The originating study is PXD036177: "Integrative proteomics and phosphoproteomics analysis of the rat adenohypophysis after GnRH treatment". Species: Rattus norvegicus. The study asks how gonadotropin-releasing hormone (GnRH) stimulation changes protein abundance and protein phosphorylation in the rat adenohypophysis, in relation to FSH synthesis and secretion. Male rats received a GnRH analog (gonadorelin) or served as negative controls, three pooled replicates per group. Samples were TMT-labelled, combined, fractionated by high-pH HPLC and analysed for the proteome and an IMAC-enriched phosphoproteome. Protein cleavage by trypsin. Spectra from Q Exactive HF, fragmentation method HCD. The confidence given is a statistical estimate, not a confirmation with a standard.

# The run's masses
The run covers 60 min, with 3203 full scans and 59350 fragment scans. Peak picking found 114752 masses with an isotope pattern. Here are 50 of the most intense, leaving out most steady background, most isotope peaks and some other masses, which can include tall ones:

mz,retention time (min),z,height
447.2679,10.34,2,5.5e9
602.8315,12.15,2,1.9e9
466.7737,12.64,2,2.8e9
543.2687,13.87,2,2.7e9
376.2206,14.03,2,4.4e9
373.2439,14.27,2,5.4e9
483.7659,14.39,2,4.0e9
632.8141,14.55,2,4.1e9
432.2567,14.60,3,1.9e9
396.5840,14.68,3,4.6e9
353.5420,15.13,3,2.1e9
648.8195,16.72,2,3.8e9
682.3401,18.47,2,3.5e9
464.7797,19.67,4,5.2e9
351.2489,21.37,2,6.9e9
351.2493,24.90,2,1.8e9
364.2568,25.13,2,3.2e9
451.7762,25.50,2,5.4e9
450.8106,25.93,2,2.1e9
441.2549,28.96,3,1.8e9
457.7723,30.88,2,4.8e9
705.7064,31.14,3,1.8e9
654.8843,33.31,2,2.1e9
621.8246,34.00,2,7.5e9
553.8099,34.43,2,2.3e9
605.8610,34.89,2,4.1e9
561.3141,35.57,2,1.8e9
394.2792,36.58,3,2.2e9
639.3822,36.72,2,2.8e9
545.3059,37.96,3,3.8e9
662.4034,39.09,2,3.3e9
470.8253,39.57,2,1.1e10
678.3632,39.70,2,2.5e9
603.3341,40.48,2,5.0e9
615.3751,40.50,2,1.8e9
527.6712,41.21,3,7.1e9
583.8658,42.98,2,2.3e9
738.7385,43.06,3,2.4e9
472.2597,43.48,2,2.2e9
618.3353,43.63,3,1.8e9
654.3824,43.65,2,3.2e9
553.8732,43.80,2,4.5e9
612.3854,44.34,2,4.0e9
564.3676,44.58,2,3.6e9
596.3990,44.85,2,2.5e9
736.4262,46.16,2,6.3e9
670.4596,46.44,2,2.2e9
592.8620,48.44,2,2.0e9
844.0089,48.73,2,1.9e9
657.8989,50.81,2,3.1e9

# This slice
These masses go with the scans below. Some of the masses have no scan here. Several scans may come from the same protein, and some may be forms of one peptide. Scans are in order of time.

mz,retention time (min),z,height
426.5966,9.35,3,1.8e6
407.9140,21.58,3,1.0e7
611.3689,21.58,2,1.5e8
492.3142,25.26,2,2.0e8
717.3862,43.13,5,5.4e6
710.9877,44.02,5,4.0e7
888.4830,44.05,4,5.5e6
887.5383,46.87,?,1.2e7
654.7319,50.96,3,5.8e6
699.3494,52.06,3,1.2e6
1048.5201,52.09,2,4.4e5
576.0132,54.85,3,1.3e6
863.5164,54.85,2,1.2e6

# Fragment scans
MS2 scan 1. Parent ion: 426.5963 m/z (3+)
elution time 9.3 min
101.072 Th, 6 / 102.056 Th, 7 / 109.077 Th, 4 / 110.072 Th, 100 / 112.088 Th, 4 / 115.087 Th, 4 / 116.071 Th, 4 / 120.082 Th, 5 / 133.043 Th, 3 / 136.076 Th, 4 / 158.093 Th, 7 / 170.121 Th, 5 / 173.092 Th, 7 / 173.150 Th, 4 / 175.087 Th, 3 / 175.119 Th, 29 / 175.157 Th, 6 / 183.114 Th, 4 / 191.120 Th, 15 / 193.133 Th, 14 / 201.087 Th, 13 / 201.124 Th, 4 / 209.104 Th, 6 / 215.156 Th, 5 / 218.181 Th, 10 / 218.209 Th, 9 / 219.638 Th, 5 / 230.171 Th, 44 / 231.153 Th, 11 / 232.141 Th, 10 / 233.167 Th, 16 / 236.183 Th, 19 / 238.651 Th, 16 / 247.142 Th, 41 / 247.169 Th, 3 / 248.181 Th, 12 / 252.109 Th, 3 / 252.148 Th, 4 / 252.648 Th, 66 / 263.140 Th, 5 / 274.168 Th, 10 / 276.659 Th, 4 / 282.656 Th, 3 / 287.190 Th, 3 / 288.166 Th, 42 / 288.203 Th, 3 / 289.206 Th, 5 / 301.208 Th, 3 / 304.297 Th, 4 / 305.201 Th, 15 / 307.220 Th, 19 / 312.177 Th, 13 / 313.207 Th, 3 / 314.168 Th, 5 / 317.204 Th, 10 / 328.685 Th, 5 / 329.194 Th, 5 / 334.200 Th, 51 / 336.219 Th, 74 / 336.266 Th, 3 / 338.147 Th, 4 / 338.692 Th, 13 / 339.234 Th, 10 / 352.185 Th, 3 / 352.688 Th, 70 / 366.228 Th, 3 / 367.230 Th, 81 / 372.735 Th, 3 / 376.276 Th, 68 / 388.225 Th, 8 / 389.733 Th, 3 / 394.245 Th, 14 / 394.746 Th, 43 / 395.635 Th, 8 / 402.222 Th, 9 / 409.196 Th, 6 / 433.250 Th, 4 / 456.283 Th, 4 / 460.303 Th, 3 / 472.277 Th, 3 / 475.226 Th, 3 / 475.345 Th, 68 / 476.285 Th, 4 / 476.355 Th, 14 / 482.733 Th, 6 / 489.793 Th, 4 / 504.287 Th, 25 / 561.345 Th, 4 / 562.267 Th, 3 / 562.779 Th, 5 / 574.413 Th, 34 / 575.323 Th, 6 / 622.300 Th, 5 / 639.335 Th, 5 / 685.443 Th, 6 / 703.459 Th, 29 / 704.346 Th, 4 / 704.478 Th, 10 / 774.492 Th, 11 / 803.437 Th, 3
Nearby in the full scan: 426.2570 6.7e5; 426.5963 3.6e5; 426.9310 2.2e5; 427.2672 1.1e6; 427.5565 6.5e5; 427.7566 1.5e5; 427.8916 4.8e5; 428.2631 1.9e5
Fragment matches:
  376.276 y1 +K[TMT6plex]
  475.345 y2 +V
  574.413 y3 +V
  703.459 y4 +E
  774.492 y5 +A
  456.283 y6^2 +H
  367.230 b1 +[TMT6plex]-H
  504.287 b2 +H
  252.648 b2^2
  575.323 b3 +A
  288.166 b3^2
  352.688 b4^2 +E
  803.437 b5 +V
  402.222 b5^2
  685.443 y4-H2O
  339.234 a1
  173.092 AE-CO internal
  201.087 AE internal
  209.104 HA internal
  338.147 HAE internal
  102.056 Imm-E
  110.072 Imm-H
  230.171 tag ion
Candidate sequences:
1. [TMT6plex]-HHAEVVK[TMT6plex]: 0.99
Source protein: Large ribosomal subunit protein bL21m (Mrpl21, A0A8I5ZYV7)

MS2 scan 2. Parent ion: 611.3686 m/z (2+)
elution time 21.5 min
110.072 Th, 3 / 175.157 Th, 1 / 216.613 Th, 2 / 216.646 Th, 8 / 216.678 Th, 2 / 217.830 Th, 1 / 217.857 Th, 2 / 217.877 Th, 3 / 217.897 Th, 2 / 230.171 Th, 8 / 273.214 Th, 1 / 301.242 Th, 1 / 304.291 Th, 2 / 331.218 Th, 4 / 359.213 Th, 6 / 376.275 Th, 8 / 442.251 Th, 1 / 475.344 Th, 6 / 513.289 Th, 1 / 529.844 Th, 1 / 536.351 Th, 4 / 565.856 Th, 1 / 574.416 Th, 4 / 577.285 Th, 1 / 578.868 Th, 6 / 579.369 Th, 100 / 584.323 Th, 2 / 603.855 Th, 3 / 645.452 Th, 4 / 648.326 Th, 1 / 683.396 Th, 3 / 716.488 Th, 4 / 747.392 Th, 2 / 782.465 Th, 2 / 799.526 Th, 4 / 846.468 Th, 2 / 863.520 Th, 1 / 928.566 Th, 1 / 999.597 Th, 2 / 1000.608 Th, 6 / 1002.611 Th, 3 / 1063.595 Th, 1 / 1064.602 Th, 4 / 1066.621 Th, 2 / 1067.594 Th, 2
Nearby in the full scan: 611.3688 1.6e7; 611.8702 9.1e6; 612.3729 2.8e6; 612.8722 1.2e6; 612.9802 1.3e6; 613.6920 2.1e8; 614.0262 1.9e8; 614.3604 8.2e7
Fragment matches:
  376.275 y1 +K[TMT6plex]
  475.344 y2 +V
  574.416 y3 +V
  645.452 y4 +A
  716.488 y5 +A
  863.520 y6 +M[Oxidation]
  359.213 b1 +[TMT6plex]-E
  577.285 b3 +M[Oxidation]A
  648.326 b4 +A
  747.392 b5 +V
  846.468 b6 +V
  799.526 y6-CH4SO
  442.251 b2-CH4SO
  513.289 b3-CH4SO
  584.323 b4-CH4SO
  683.396 b5-CH4SO
  782.465 b6-CH4SO
  331.218 a1
  579.369 prec-CH4SO^2
  230.171 tag ion
Candidate sequences:
1. [TMT6plex]-EM[Oxidation]AAVVK[TMT6plex]: 0.99
Source protein: Aspartate aminotransferase, mitochondrial (Got2, P00507)

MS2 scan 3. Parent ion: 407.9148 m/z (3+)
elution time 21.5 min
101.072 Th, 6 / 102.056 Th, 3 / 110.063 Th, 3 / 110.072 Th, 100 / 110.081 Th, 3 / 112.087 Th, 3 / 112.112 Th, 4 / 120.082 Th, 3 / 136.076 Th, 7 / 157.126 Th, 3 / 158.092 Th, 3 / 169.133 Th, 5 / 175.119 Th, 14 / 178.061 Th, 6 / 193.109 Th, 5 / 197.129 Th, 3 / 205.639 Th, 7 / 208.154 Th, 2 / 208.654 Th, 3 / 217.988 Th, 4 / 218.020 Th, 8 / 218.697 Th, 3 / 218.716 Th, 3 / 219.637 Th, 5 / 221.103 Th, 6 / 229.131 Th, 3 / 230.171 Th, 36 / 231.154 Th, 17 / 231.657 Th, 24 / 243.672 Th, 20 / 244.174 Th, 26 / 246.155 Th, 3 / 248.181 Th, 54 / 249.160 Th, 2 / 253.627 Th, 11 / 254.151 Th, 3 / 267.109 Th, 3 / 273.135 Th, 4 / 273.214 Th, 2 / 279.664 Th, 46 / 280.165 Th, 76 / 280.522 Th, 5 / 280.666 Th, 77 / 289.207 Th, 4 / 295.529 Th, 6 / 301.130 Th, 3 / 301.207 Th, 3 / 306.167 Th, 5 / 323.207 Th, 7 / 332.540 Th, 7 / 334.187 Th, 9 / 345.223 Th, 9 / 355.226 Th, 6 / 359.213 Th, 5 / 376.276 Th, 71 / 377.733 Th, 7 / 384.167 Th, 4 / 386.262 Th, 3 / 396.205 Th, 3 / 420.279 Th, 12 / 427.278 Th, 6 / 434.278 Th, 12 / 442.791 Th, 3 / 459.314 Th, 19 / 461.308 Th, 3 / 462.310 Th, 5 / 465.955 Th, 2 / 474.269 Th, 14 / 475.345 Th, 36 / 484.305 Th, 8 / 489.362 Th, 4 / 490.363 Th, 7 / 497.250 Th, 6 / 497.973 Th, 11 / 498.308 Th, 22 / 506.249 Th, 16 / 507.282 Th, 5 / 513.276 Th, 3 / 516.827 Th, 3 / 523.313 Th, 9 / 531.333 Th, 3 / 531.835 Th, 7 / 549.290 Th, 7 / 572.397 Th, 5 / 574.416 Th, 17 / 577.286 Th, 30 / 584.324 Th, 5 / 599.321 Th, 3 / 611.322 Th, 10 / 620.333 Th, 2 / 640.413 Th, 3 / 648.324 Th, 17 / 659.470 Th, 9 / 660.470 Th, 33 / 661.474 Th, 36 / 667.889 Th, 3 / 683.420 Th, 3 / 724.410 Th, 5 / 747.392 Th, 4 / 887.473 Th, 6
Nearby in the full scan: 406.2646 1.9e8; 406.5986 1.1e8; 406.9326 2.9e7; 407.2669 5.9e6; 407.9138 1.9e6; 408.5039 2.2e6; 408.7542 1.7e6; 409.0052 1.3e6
Same neutral mass as scan 2, at another charge and at about the same time. Recurring here: that scan's b1, b3, b4, b5, y1, y2 and y3.
Fragment matches:
  376.276 y1 +K[TMT6plex]
  475.345 y2 +V
  574.416 y3 +V
  359.213 b1 +[TMT6plex]-E
  506.249 b2 +M[Oxidation]
  577.286 b3 +A
  648.324 b4 +A
  747.392 b5 +V
  584.324 b4-CH4SO
  549.290 a3
  620.333 a4
  102.056 Imm-E
  230.171 tag ion
Candidate sequences:
1. [TMT6plex]-EM[Oxidation]AAVVK[TMT6plex]: 0.99
Source protein: Aspartate aminotransferase, mitochondrial (Got2, P00507)

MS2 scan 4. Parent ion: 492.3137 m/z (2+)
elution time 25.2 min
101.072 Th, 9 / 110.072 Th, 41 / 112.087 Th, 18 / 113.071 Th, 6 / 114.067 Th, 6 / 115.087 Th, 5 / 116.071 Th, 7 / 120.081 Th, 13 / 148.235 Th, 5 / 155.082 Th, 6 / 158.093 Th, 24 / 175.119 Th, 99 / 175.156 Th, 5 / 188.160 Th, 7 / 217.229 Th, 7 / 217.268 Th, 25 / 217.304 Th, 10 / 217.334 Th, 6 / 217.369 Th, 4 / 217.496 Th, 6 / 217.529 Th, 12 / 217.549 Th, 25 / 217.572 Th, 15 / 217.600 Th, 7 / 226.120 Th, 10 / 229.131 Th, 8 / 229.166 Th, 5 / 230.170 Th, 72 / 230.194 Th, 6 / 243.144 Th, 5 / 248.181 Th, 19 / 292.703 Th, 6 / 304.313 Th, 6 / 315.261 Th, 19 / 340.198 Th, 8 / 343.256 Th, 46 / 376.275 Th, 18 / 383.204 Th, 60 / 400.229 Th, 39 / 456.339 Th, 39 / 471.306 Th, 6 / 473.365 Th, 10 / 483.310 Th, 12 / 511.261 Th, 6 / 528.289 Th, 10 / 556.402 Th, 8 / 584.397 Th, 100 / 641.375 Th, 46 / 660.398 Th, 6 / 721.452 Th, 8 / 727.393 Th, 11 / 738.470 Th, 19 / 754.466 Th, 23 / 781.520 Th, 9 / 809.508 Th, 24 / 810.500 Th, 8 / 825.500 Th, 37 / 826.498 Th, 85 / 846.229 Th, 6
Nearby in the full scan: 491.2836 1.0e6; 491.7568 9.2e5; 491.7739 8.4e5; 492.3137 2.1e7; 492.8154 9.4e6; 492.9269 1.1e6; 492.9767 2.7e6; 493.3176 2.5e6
Fragment matches:
  175.119 y1 +R
  400.229 y4 +PGA
  528.289 y5 +Q
  641.375 y6 +L
  343.256 b1 +[TMT6plex]-L
  456.339 b2 +L
  584.397 b3 +Q
  738.470 b5 +PG
  809.508 b6 +A
  158.093 y1-NH3
  229.131 y2-NH3
  383.204 y4-NH3
  511.261 y5-NH3
  721.452 b5-NH3
  315.261 a1
  556.402 a3
  483.310 prec-H2O^2
  155.082 PG internal
  226.120 QP internal
  101.072 Imm-Q
  112.087 Imm-R-NH3
  230.170 tag ion
Candidate sequences:
1. [TMT6plex]-LLQPGAR: 0.75
Source protein: Catechol O-methyltransferase (Comt, P22734), if the peptide is right

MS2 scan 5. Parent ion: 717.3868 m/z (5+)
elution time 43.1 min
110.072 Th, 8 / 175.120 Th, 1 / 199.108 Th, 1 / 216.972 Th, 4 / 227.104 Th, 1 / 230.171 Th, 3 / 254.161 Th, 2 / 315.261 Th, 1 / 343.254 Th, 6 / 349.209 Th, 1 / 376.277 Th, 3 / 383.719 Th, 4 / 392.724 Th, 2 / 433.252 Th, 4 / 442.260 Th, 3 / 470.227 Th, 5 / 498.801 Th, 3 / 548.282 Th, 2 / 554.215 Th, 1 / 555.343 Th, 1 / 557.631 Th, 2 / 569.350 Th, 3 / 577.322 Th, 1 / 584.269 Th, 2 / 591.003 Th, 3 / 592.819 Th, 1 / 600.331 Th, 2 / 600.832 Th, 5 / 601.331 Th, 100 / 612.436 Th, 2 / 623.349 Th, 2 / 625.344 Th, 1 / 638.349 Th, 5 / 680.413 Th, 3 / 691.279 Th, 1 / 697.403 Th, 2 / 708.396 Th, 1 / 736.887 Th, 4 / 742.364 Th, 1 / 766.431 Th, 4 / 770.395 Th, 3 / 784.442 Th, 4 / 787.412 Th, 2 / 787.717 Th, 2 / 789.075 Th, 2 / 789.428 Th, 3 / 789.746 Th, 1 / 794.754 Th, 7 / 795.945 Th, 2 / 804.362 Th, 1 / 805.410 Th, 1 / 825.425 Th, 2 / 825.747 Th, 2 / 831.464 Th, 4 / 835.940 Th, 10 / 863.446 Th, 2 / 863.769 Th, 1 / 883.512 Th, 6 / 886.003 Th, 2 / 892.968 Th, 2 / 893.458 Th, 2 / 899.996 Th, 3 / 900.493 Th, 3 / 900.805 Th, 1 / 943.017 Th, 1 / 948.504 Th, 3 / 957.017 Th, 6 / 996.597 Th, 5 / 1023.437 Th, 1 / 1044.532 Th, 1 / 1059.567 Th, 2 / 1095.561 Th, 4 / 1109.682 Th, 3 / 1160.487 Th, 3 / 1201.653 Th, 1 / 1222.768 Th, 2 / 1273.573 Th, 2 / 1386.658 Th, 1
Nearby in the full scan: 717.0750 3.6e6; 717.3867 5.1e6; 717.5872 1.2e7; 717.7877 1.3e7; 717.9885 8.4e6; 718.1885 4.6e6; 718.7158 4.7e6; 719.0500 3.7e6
Fragment matches:
  376.277 y1 +K[TMT6plex]
  948.504 y5
  1201.653 y7 +PR
  601.331 y7^2
  736.887 y10^2 +GVD
  787.412 y11^2 +T
  835.940 y12^2 +P
  557.631 y12^3
  892.968 y13^2 +N
  787.717 y18^3
  825.425 y19^3 +L
  900.805 y21^3 +LL
  343.254 b1 +[TMT6plex]-I
  569.350 b3 +PE
  697.403 b4 +Q
  784.442 b5 +S
  883.512 b6 +V
  996.597 b7 +L
  1109.682 b8 +L
  1222.768 b9 +L
  680.413 b10^2 +H
  795.945 b12^2 +AC[Carbamidomethyl]
  831.464 b13^2 +A
  899.996 b14^2 +H
  600.331 b14^3
  957.017 b15^2 +N
  638.349 b15^3
  794.754 b20^3
  577.322 y2-NH3
  592.819 y7-NH3^2
  766.431 b5-H2O
  315.261 a1
  199.108 PT internal
  227.104 PE internal
  254.161 PR internal
  470.227 PTGVD internal
  110.072 Imm-H
  230.171 tag ion
  900.493 b14^2 isotope
Candidate sequences:
1. [TMT6plex]-IPEQSVLLLHAC[Carbamidomethyl]AHNPTGVDPRPEQW[Dioxidation]K[TMT6plex]: 0.85
Source protein: Aspartate aminotransferase, mitochondrial (Got2, P00507)

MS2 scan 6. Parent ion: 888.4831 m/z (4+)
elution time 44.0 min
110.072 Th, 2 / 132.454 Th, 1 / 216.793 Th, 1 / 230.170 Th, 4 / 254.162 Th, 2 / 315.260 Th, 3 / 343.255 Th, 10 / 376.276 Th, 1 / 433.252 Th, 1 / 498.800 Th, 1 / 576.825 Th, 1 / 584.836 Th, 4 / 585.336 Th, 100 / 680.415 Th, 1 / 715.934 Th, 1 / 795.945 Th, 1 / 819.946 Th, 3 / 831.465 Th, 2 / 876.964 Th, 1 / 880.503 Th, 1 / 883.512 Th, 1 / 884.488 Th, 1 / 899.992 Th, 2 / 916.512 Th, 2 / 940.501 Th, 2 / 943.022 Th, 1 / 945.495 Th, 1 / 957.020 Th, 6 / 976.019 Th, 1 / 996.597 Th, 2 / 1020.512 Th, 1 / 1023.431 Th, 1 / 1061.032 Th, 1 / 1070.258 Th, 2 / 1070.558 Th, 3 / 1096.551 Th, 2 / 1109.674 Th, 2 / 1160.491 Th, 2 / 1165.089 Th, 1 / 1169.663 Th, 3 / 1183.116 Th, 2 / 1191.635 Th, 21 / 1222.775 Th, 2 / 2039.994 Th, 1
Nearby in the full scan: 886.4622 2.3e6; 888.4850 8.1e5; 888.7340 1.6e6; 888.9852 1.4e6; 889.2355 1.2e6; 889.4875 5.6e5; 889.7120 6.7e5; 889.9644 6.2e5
Compared with scan 5, this peptide measures about 31.99 Da lighter. The peaks in common include that scan's b8, b9, b10^2, b12^2, b13^2, b14^2, b15^2 and y1. Shifted by that mass, divided by the ion's charge: scan 5's y5 to 916.512, y7 to 1169.663, y7^2 to 585.336, y12^2 to 819.946, y13^2 to 876.964.
Fragment matches:
  376.276 y1 +K[TMT6plex]
  916.512 y5
  1169.663 y7 +PR
  585.336 y7^2
  819.946 y12^2
  876.964 y13^2 +N
  945.495 y14^2 +H
  1061.032 y16^2 +C[Carbamidomethyl]A
  1096.551 y17^2 +A
  1165.089 y18^2 +H
  343.255 b1 +[TMT6plex]-I
  883.512 b6
  996.597 b7 +L
  1109.674 b8 +L
  1222.775 b9 +L
  680.415 b10^2 +H
  715.934 b11^2 +A
  795.945 b12^2 +C[Carbamidomethyl]
  831.465 b13^2 +A
  899.992 b14^2 +H
  957.020 b15^2 +N
  1191.635 b20^2
  576.825 y7-NH3^2
  1183.116 b20-NH3^2
  315.260 a1
  254.162 PR internal
  110.072 Imm-H
  230.170 tag ion
Candidate sequences:
1. [TMT6plex]-IPEQSVLLLHAC[Carbamidomethyl]AHNPTGVDPRPEQWK[TMT6plex]: 0.99
Source protein: Aspartate aminotransferase, mitochondrial (Got2, P00507)

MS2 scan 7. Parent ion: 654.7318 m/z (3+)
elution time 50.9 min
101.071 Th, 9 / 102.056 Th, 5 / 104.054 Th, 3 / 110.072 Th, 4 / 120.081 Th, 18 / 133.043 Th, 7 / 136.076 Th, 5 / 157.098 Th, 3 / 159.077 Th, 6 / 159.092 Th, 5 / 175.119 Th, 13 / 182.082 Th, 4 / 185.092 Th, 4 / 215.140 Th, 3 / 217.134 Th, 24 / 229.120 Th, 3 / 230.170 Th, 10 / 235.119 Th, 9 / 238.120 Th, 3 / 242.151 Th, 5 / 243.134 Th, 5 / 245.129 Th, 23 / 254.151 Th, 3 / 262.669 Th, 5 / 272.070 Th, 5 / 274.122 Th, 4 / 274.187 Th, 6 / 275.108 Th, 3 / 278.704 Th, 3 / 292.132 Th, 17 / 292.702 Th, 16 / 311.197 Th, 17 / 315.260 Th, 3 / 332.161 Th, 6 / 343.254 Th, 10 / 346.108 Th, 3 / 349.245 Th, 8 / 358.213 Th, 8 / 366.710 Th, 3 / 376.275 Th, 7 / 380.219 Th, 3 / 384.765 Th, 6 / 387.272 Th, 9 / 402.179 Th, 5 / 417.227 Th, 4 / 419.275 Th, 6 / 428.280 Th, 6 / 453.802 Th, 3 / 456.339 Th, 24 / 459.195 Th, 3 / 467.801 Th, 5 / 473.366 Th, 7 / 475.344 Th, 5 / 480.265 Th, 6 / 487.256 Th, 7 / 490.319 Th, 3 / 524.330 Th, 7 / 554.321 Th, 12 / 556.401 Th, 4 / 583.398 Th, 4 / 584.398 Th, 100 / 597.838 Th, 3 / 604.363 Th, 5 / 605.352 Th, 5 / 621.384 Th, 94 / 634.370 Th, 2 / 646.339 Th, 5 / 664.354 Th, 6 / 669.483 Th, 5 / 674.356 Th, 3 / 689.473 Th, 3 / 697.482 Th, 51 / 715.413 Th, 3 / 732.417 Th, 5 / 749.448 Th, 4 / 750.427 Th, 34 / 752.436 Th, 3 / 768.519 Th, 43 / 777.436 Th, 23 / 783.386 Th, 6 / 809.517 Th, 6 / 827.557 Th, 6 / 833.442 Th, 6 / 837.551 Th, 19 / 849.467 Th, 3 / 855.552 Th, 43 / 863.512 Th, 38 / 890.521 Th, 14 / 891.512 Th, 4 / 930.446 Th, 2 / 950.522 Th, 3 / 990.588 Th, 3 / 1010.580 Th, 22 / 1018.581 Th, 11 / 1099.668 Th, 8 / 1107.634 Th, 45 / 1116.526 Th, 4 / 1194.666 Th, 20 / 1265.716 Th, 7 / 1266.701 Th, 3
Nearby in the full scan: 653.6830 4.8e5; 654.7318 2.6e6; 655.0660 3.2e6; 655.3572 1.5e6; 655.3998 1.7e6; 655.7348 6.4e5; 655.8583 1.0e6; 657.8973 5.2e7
Fragment matches:
  175.119 y1 +R
  274.187 y2 +V
  387.272 y3 +L
  524.330 y4 +H
  262.669 y4^2
  621.384 y5 +P
  311.197 y5^2
  750.427 y6 +E
  863.512 y7 +L
  1010.580 y8 +F
  1107.634 y9 +P
  554.321 y9^2
  1194.666 y10 +S
  597.838 y10^2
  343.254 b1 +[TMT6plex]-L
  456.339 b2 +L
  584.398 b3 +Q
  697.482 b4 +I
  768.519 b5 +A
  855.552 b6 +S
  1099.668 b8 +PF
  604.363 y5-NH3
  732.417 y6-H2O
  366.710 y6-H2O^2
  315.260 a1
  556.401 a3
  669.483 a4
  827.557 a6
  157.098 SP-CO internal
  159.077 AS internal
  185.092 SP internal
  215.140 LE-CO internal
  217.134 PF-CO internal
  235.119 PH internal
  242.151 LQ internal
  243.134 LE internal
  245.129 PF internal
  332.161 SPF internal
  358.213 PFL internal
  487.256 PFLE internal
  101.071 Imm-Q
  102.056 Imm-E
  110.072 Imm-H
  120.081 Imm-F
  230.170 tag ion
Candidate sequences:
1. [TMT6plex]-LLQIASPFLEPHLVR: 0.99
Source protein: Nuclear pore complex protein Nup155 (Nup155, P37199)

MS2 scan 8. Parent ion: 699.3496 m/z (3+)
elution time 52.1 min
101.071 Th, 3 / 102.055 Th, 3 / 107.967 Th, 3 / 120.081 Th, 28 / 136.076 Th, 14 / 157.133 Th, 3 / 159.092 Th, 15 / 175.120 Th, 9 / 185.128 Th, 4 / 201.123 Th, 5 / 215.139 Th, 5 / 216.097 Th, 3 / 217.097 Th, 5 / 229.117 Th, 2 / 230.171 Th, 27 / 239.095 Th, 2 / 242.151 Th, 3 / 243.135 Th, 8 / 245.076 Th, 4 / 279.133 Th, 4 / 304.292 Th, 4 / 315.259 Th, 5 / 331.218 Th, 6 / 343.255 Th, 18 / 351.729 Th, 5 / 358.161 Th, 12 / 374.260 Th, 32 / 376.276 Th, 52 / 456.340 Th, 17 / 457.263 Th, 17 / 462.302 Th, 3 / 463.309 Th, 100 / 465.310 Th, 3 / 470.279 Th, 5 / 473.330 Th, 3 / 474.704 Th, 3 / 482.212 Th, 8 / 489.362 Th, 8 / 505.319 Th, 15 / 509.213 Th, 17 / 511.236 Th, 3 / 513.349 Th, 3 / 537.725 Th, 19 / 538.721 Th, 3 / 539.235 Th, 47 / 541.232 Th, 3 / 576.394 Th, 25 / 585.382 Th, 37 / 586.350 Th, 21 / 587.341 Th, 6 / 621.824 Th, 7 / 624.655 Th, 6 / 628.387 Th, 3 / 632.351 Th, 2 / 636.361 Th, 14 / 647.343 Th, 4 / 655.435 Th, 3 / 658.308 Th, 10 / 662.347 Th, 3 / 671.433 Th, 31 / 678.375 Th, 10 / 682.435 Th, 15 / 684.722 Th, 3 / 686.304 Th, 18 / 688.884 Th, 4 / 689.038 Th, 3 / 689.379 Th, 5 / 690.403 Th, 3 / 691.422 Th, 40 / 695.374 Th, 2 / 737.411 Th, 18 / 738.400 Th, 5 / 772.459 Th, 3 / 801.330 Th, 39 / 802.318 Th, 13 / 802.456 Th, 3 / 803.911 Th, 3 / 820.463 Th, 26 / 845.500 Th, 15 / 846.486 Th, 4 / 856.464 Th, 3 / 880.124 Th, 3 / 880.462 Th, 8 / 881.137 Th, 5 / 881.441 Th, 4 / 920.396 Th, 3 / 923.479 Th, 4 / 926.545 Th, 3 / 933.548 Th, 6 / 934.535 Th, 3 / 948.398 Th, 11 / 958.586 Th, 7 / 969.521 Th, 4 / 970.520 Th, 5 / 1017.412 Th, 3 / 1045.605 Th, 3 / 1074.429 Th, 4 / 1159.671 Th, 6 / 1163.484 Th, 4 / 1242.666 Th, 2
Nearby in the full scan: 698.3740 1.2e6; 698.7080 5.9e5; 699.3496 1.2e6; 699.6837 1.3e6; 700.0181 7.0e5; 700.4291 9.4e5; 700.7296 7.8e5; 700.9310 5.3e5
Fragment matches:
  376.276 y1 +K[TMT6plex]
  463.309 y2 +S
  576.394 y3 +I
  691.422 y4 +D
  820.463 y5 +E
  933.548 y6 +L
  331.218 b1 +[TMT6plex]-T
  482.212 b2 +C[Trioxidation]
  539.235 b3 +G
  686.304 b4 +F
  801.330 b5 +D
  948.398 b6 +F
  1163.484 b9 +SGA
  802.456 y5-H2O
  1017.412 b7-H2O
  511.236 a3
  658.308 a4
  157.133 AL-CO internal
  185.128 AL internal
  201.123 IS internal
  215.139 LE-CO internal
  216.097 SGA internal
  229.117 DI internal
  242.151 GAL internal
  243.135 LE internal
  245.076 ED internal
  358.161 LED internal
  102.055 Imm-E
  120.081 Imm-F
  230.171 tag ion
Candidate sequences:
1. [TMT6plex]-TC[Trioxidation]GFDFSGALEDISK[TMT6plex]: 0.90
Source protein: Aspartate aminotransferase, mitochondrial (Got2, P00507)

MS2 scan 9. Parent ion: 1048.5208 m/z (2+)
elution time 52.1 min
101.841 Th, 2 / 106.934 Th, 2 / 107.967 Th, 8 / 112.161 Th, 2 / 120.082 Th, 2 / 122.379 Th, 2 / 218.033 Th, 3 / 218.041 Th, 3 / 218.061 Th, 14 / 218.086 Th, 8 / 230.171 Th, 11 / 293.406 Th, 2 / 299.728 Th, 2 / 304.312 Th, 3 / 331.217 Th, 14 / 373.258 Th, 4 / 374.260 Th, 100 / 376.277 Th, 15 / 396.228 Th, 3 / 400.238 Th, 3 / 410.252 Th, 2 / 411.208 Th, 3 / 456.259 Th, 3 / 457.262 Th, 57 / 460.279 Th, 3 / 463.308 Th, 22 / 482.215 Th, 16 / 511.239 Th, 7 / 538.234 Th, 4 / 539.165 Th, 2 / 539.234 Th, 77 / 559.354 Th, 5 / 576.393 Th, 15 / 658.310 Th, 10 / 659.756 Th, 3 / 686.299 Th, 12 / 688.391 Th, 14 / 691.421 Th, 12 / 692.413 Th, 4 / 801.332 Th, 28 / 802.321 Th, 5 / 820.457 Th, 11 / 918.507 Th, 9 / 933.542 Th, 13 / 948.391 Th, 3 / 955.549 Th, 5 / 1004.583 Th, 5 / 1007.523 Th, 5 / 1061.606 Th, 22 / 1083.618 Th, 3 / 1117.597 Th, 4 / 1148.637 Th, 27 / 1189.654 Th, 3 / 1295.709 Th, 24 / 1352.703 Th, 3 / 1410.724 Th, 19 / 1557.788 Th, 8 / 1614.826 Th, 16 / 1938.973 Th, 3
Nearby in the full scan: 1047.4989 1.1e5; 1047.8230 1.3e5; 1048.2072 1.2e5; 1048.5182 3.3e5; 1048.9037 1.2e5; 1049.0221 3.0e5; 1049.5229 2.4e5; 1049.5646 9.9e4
The same neutral mass as scan 8, in a different charge state and at about the same time. The peaks in common include scan 8's b5, b6, y1, y2, y3, y4, y5 and y6.
Fragment matches:
  376.277 y1 +K[TMT6plex]
  463.308 y2 +S
  576.393 y3 +I
  691.421 y4 +D
  820.457 y5 +E
  933.542 y6 +L
  1004.583 y7 +A
  1061.606 y8 +G
  1148.637 y9 +S
  1295.709 y10 +F
  1410.724 y11 +D
  1557.788 y12 +F
  1614.826 y13 +G
  331.217 b1 +[TMT6plex]-T
  482.215 b2 +C[Trioxidation]
  539.234 b3 +G
  686.299 b4 +F
  801.332 b5 +D
  948.391 b6 +F
  511.239 a3
  658.310 a4
  120.082 Imm-F
  230.171 tag ion
Candidate sequences:
1. [TMT6plex]-TC[Trioxidation]GFDFSGALEDISK[TMT6plex]: 0.90
Source protein: Aspartate aminotransferase, mitochondrial (Got2, P00507)

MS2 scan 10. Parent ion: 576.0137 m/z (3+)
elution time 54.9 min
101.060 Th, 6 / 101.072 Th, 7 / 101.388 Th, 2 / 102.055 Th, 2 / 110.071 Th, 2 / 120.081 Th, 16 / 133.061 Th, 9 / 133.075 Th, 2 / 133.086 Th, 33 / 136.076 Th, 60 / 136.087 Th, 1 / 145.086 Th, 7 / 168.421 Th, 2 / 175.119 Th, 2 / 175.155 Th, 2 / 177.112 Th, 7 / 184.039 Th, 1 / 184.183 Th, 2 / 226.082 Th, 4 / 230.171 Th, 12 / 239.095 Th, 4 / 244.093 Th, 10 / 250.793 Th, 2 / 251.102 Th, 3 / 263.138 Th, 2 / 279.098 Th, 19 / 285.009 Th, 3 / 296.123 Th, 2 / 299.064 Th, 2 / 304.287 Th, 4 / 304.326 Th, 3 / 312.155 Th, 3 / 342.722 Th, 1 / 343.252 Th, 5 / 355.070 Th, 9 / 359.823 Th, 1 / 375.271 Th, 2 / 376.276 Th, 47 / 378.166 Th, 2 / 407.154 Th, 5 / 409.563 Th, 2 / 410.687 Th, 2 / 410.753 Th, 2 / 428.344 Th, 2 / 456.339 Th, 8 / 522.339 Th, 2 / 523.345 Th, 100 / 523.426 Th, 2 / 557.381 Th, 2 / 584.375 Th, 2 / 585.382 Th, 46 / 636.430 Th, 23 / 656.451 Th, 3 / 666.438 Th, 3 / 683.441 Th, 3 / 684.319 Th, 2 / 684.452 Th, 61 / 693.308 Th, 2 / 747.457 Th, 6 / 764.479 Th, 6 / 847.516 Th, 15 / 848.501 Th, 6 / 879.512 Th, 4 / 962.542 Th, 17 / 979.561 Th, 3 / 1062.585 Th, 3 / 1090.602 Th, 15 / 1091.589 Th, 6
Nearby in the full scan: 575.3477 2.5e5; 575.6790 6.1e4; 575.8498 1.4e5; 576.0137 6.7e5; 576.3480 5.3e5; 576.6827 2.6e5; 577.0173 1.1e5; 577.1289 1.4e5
Fragment matches:
  376.276 y1 +K[TMT6plex]
  523.345 y2 +F
  636.430 y3 +L
  879.512 y5 +DQ
  343.252 b1 +[TMT6plex]-L
  456.339 b2 +L
  585.382 b3 +E
  684.452 b4 +V
  847.516 b5 +Y
  962.542 b6 +D
  1090.602 b7 +Q
  747.457 y4-NH3
  666.438 b4-H2O
  428.344 a2
  557.381 a3
  656.451 a4
  244.093 DQ internal
  251.102 YD-CO internal
  263.138 VY internal
  279.098 YD internal
  378.166 VYD internal
  407.154 YDQ internal
  101.072 Imm-Q
  102.055 Imm-E
  120.081 Imm-F
  136.076 Imm-Y
  230.171 tag ion
Candidate sequences:
1. [TMT6plex]-LLEVYDQLFK[TMT6plex]: 0.99
Source protein: Nuclear pore complex protein Nup155 (Nup155, P37199)

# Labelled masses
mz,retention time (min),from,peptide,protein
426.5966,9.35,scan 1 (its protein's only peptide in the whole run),[TMT6plex]-HHAEVVK[TMT6plex],Mrpl21 (rests on one peptide)
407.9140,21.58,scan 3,[TMT6plex]-EM[Oxidation]AAVVK[TMT6plex],Got2
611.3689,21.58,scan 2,[TMT6plex]-EM[Oxidation]AAVVK[TMT6plex],Got2
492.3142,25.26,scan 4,[TMT6plex]-LLQPGAR (uncertain),"Comt, if the peptide is right"
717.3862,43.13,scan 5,[TMT6plex]-IPEQSVLLLHAC[Carbamidomethyl]AHNPTGVDPRPEQW[Dioxidation]K[TMT6plex],Got2
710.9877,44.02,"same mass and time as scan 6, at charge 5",[TMT6plex]-IPEQSVLLLHAC[Carbamidomethyl]AHNPTGVDPRPEQWK[TMT6plex],Got2
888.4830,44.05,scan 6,[TMT6plex]-IPEQSVLLLHAC[Carbamidomethyl]AHNPTGVDPRPEQWK[TMT6plex],Got2
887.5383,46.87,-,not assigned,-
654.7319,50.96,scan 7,[TMT6plex]-LLQIASPFLEPHLVR,Nup155
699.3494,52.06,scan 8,[TMT6plex]-TC[Trioxidation]GFDFSGALEDISK[TMT6plex],Got2
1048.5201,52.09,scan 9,[TMT6plex]-TC[Trioxidation]GFDFSGALEDISK[TMT6plex],Got2
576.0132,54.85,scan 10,[TMT6plex]-LLEVYDQLFK[TMT6plex],Nup155
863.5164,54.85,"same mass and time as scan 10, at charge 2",[TMT6plex]-LLEVYDQLFK[TMT6plex],Nup155

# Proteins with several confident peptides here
- Scans 2, 3, 5, 6, 8 and 9: 3 peptides of Aspartate aminotransferase, mitochondrial (Got2, P00507). These scans cover residues 186-234 of its 430 residues.
- Scans 7 and 10: 2 peptides of Nuclear pore complex protein Nup155 (Nup155, P37199). These scans cover residues 1051-1065 and 1298-1307 of its 1390 residues.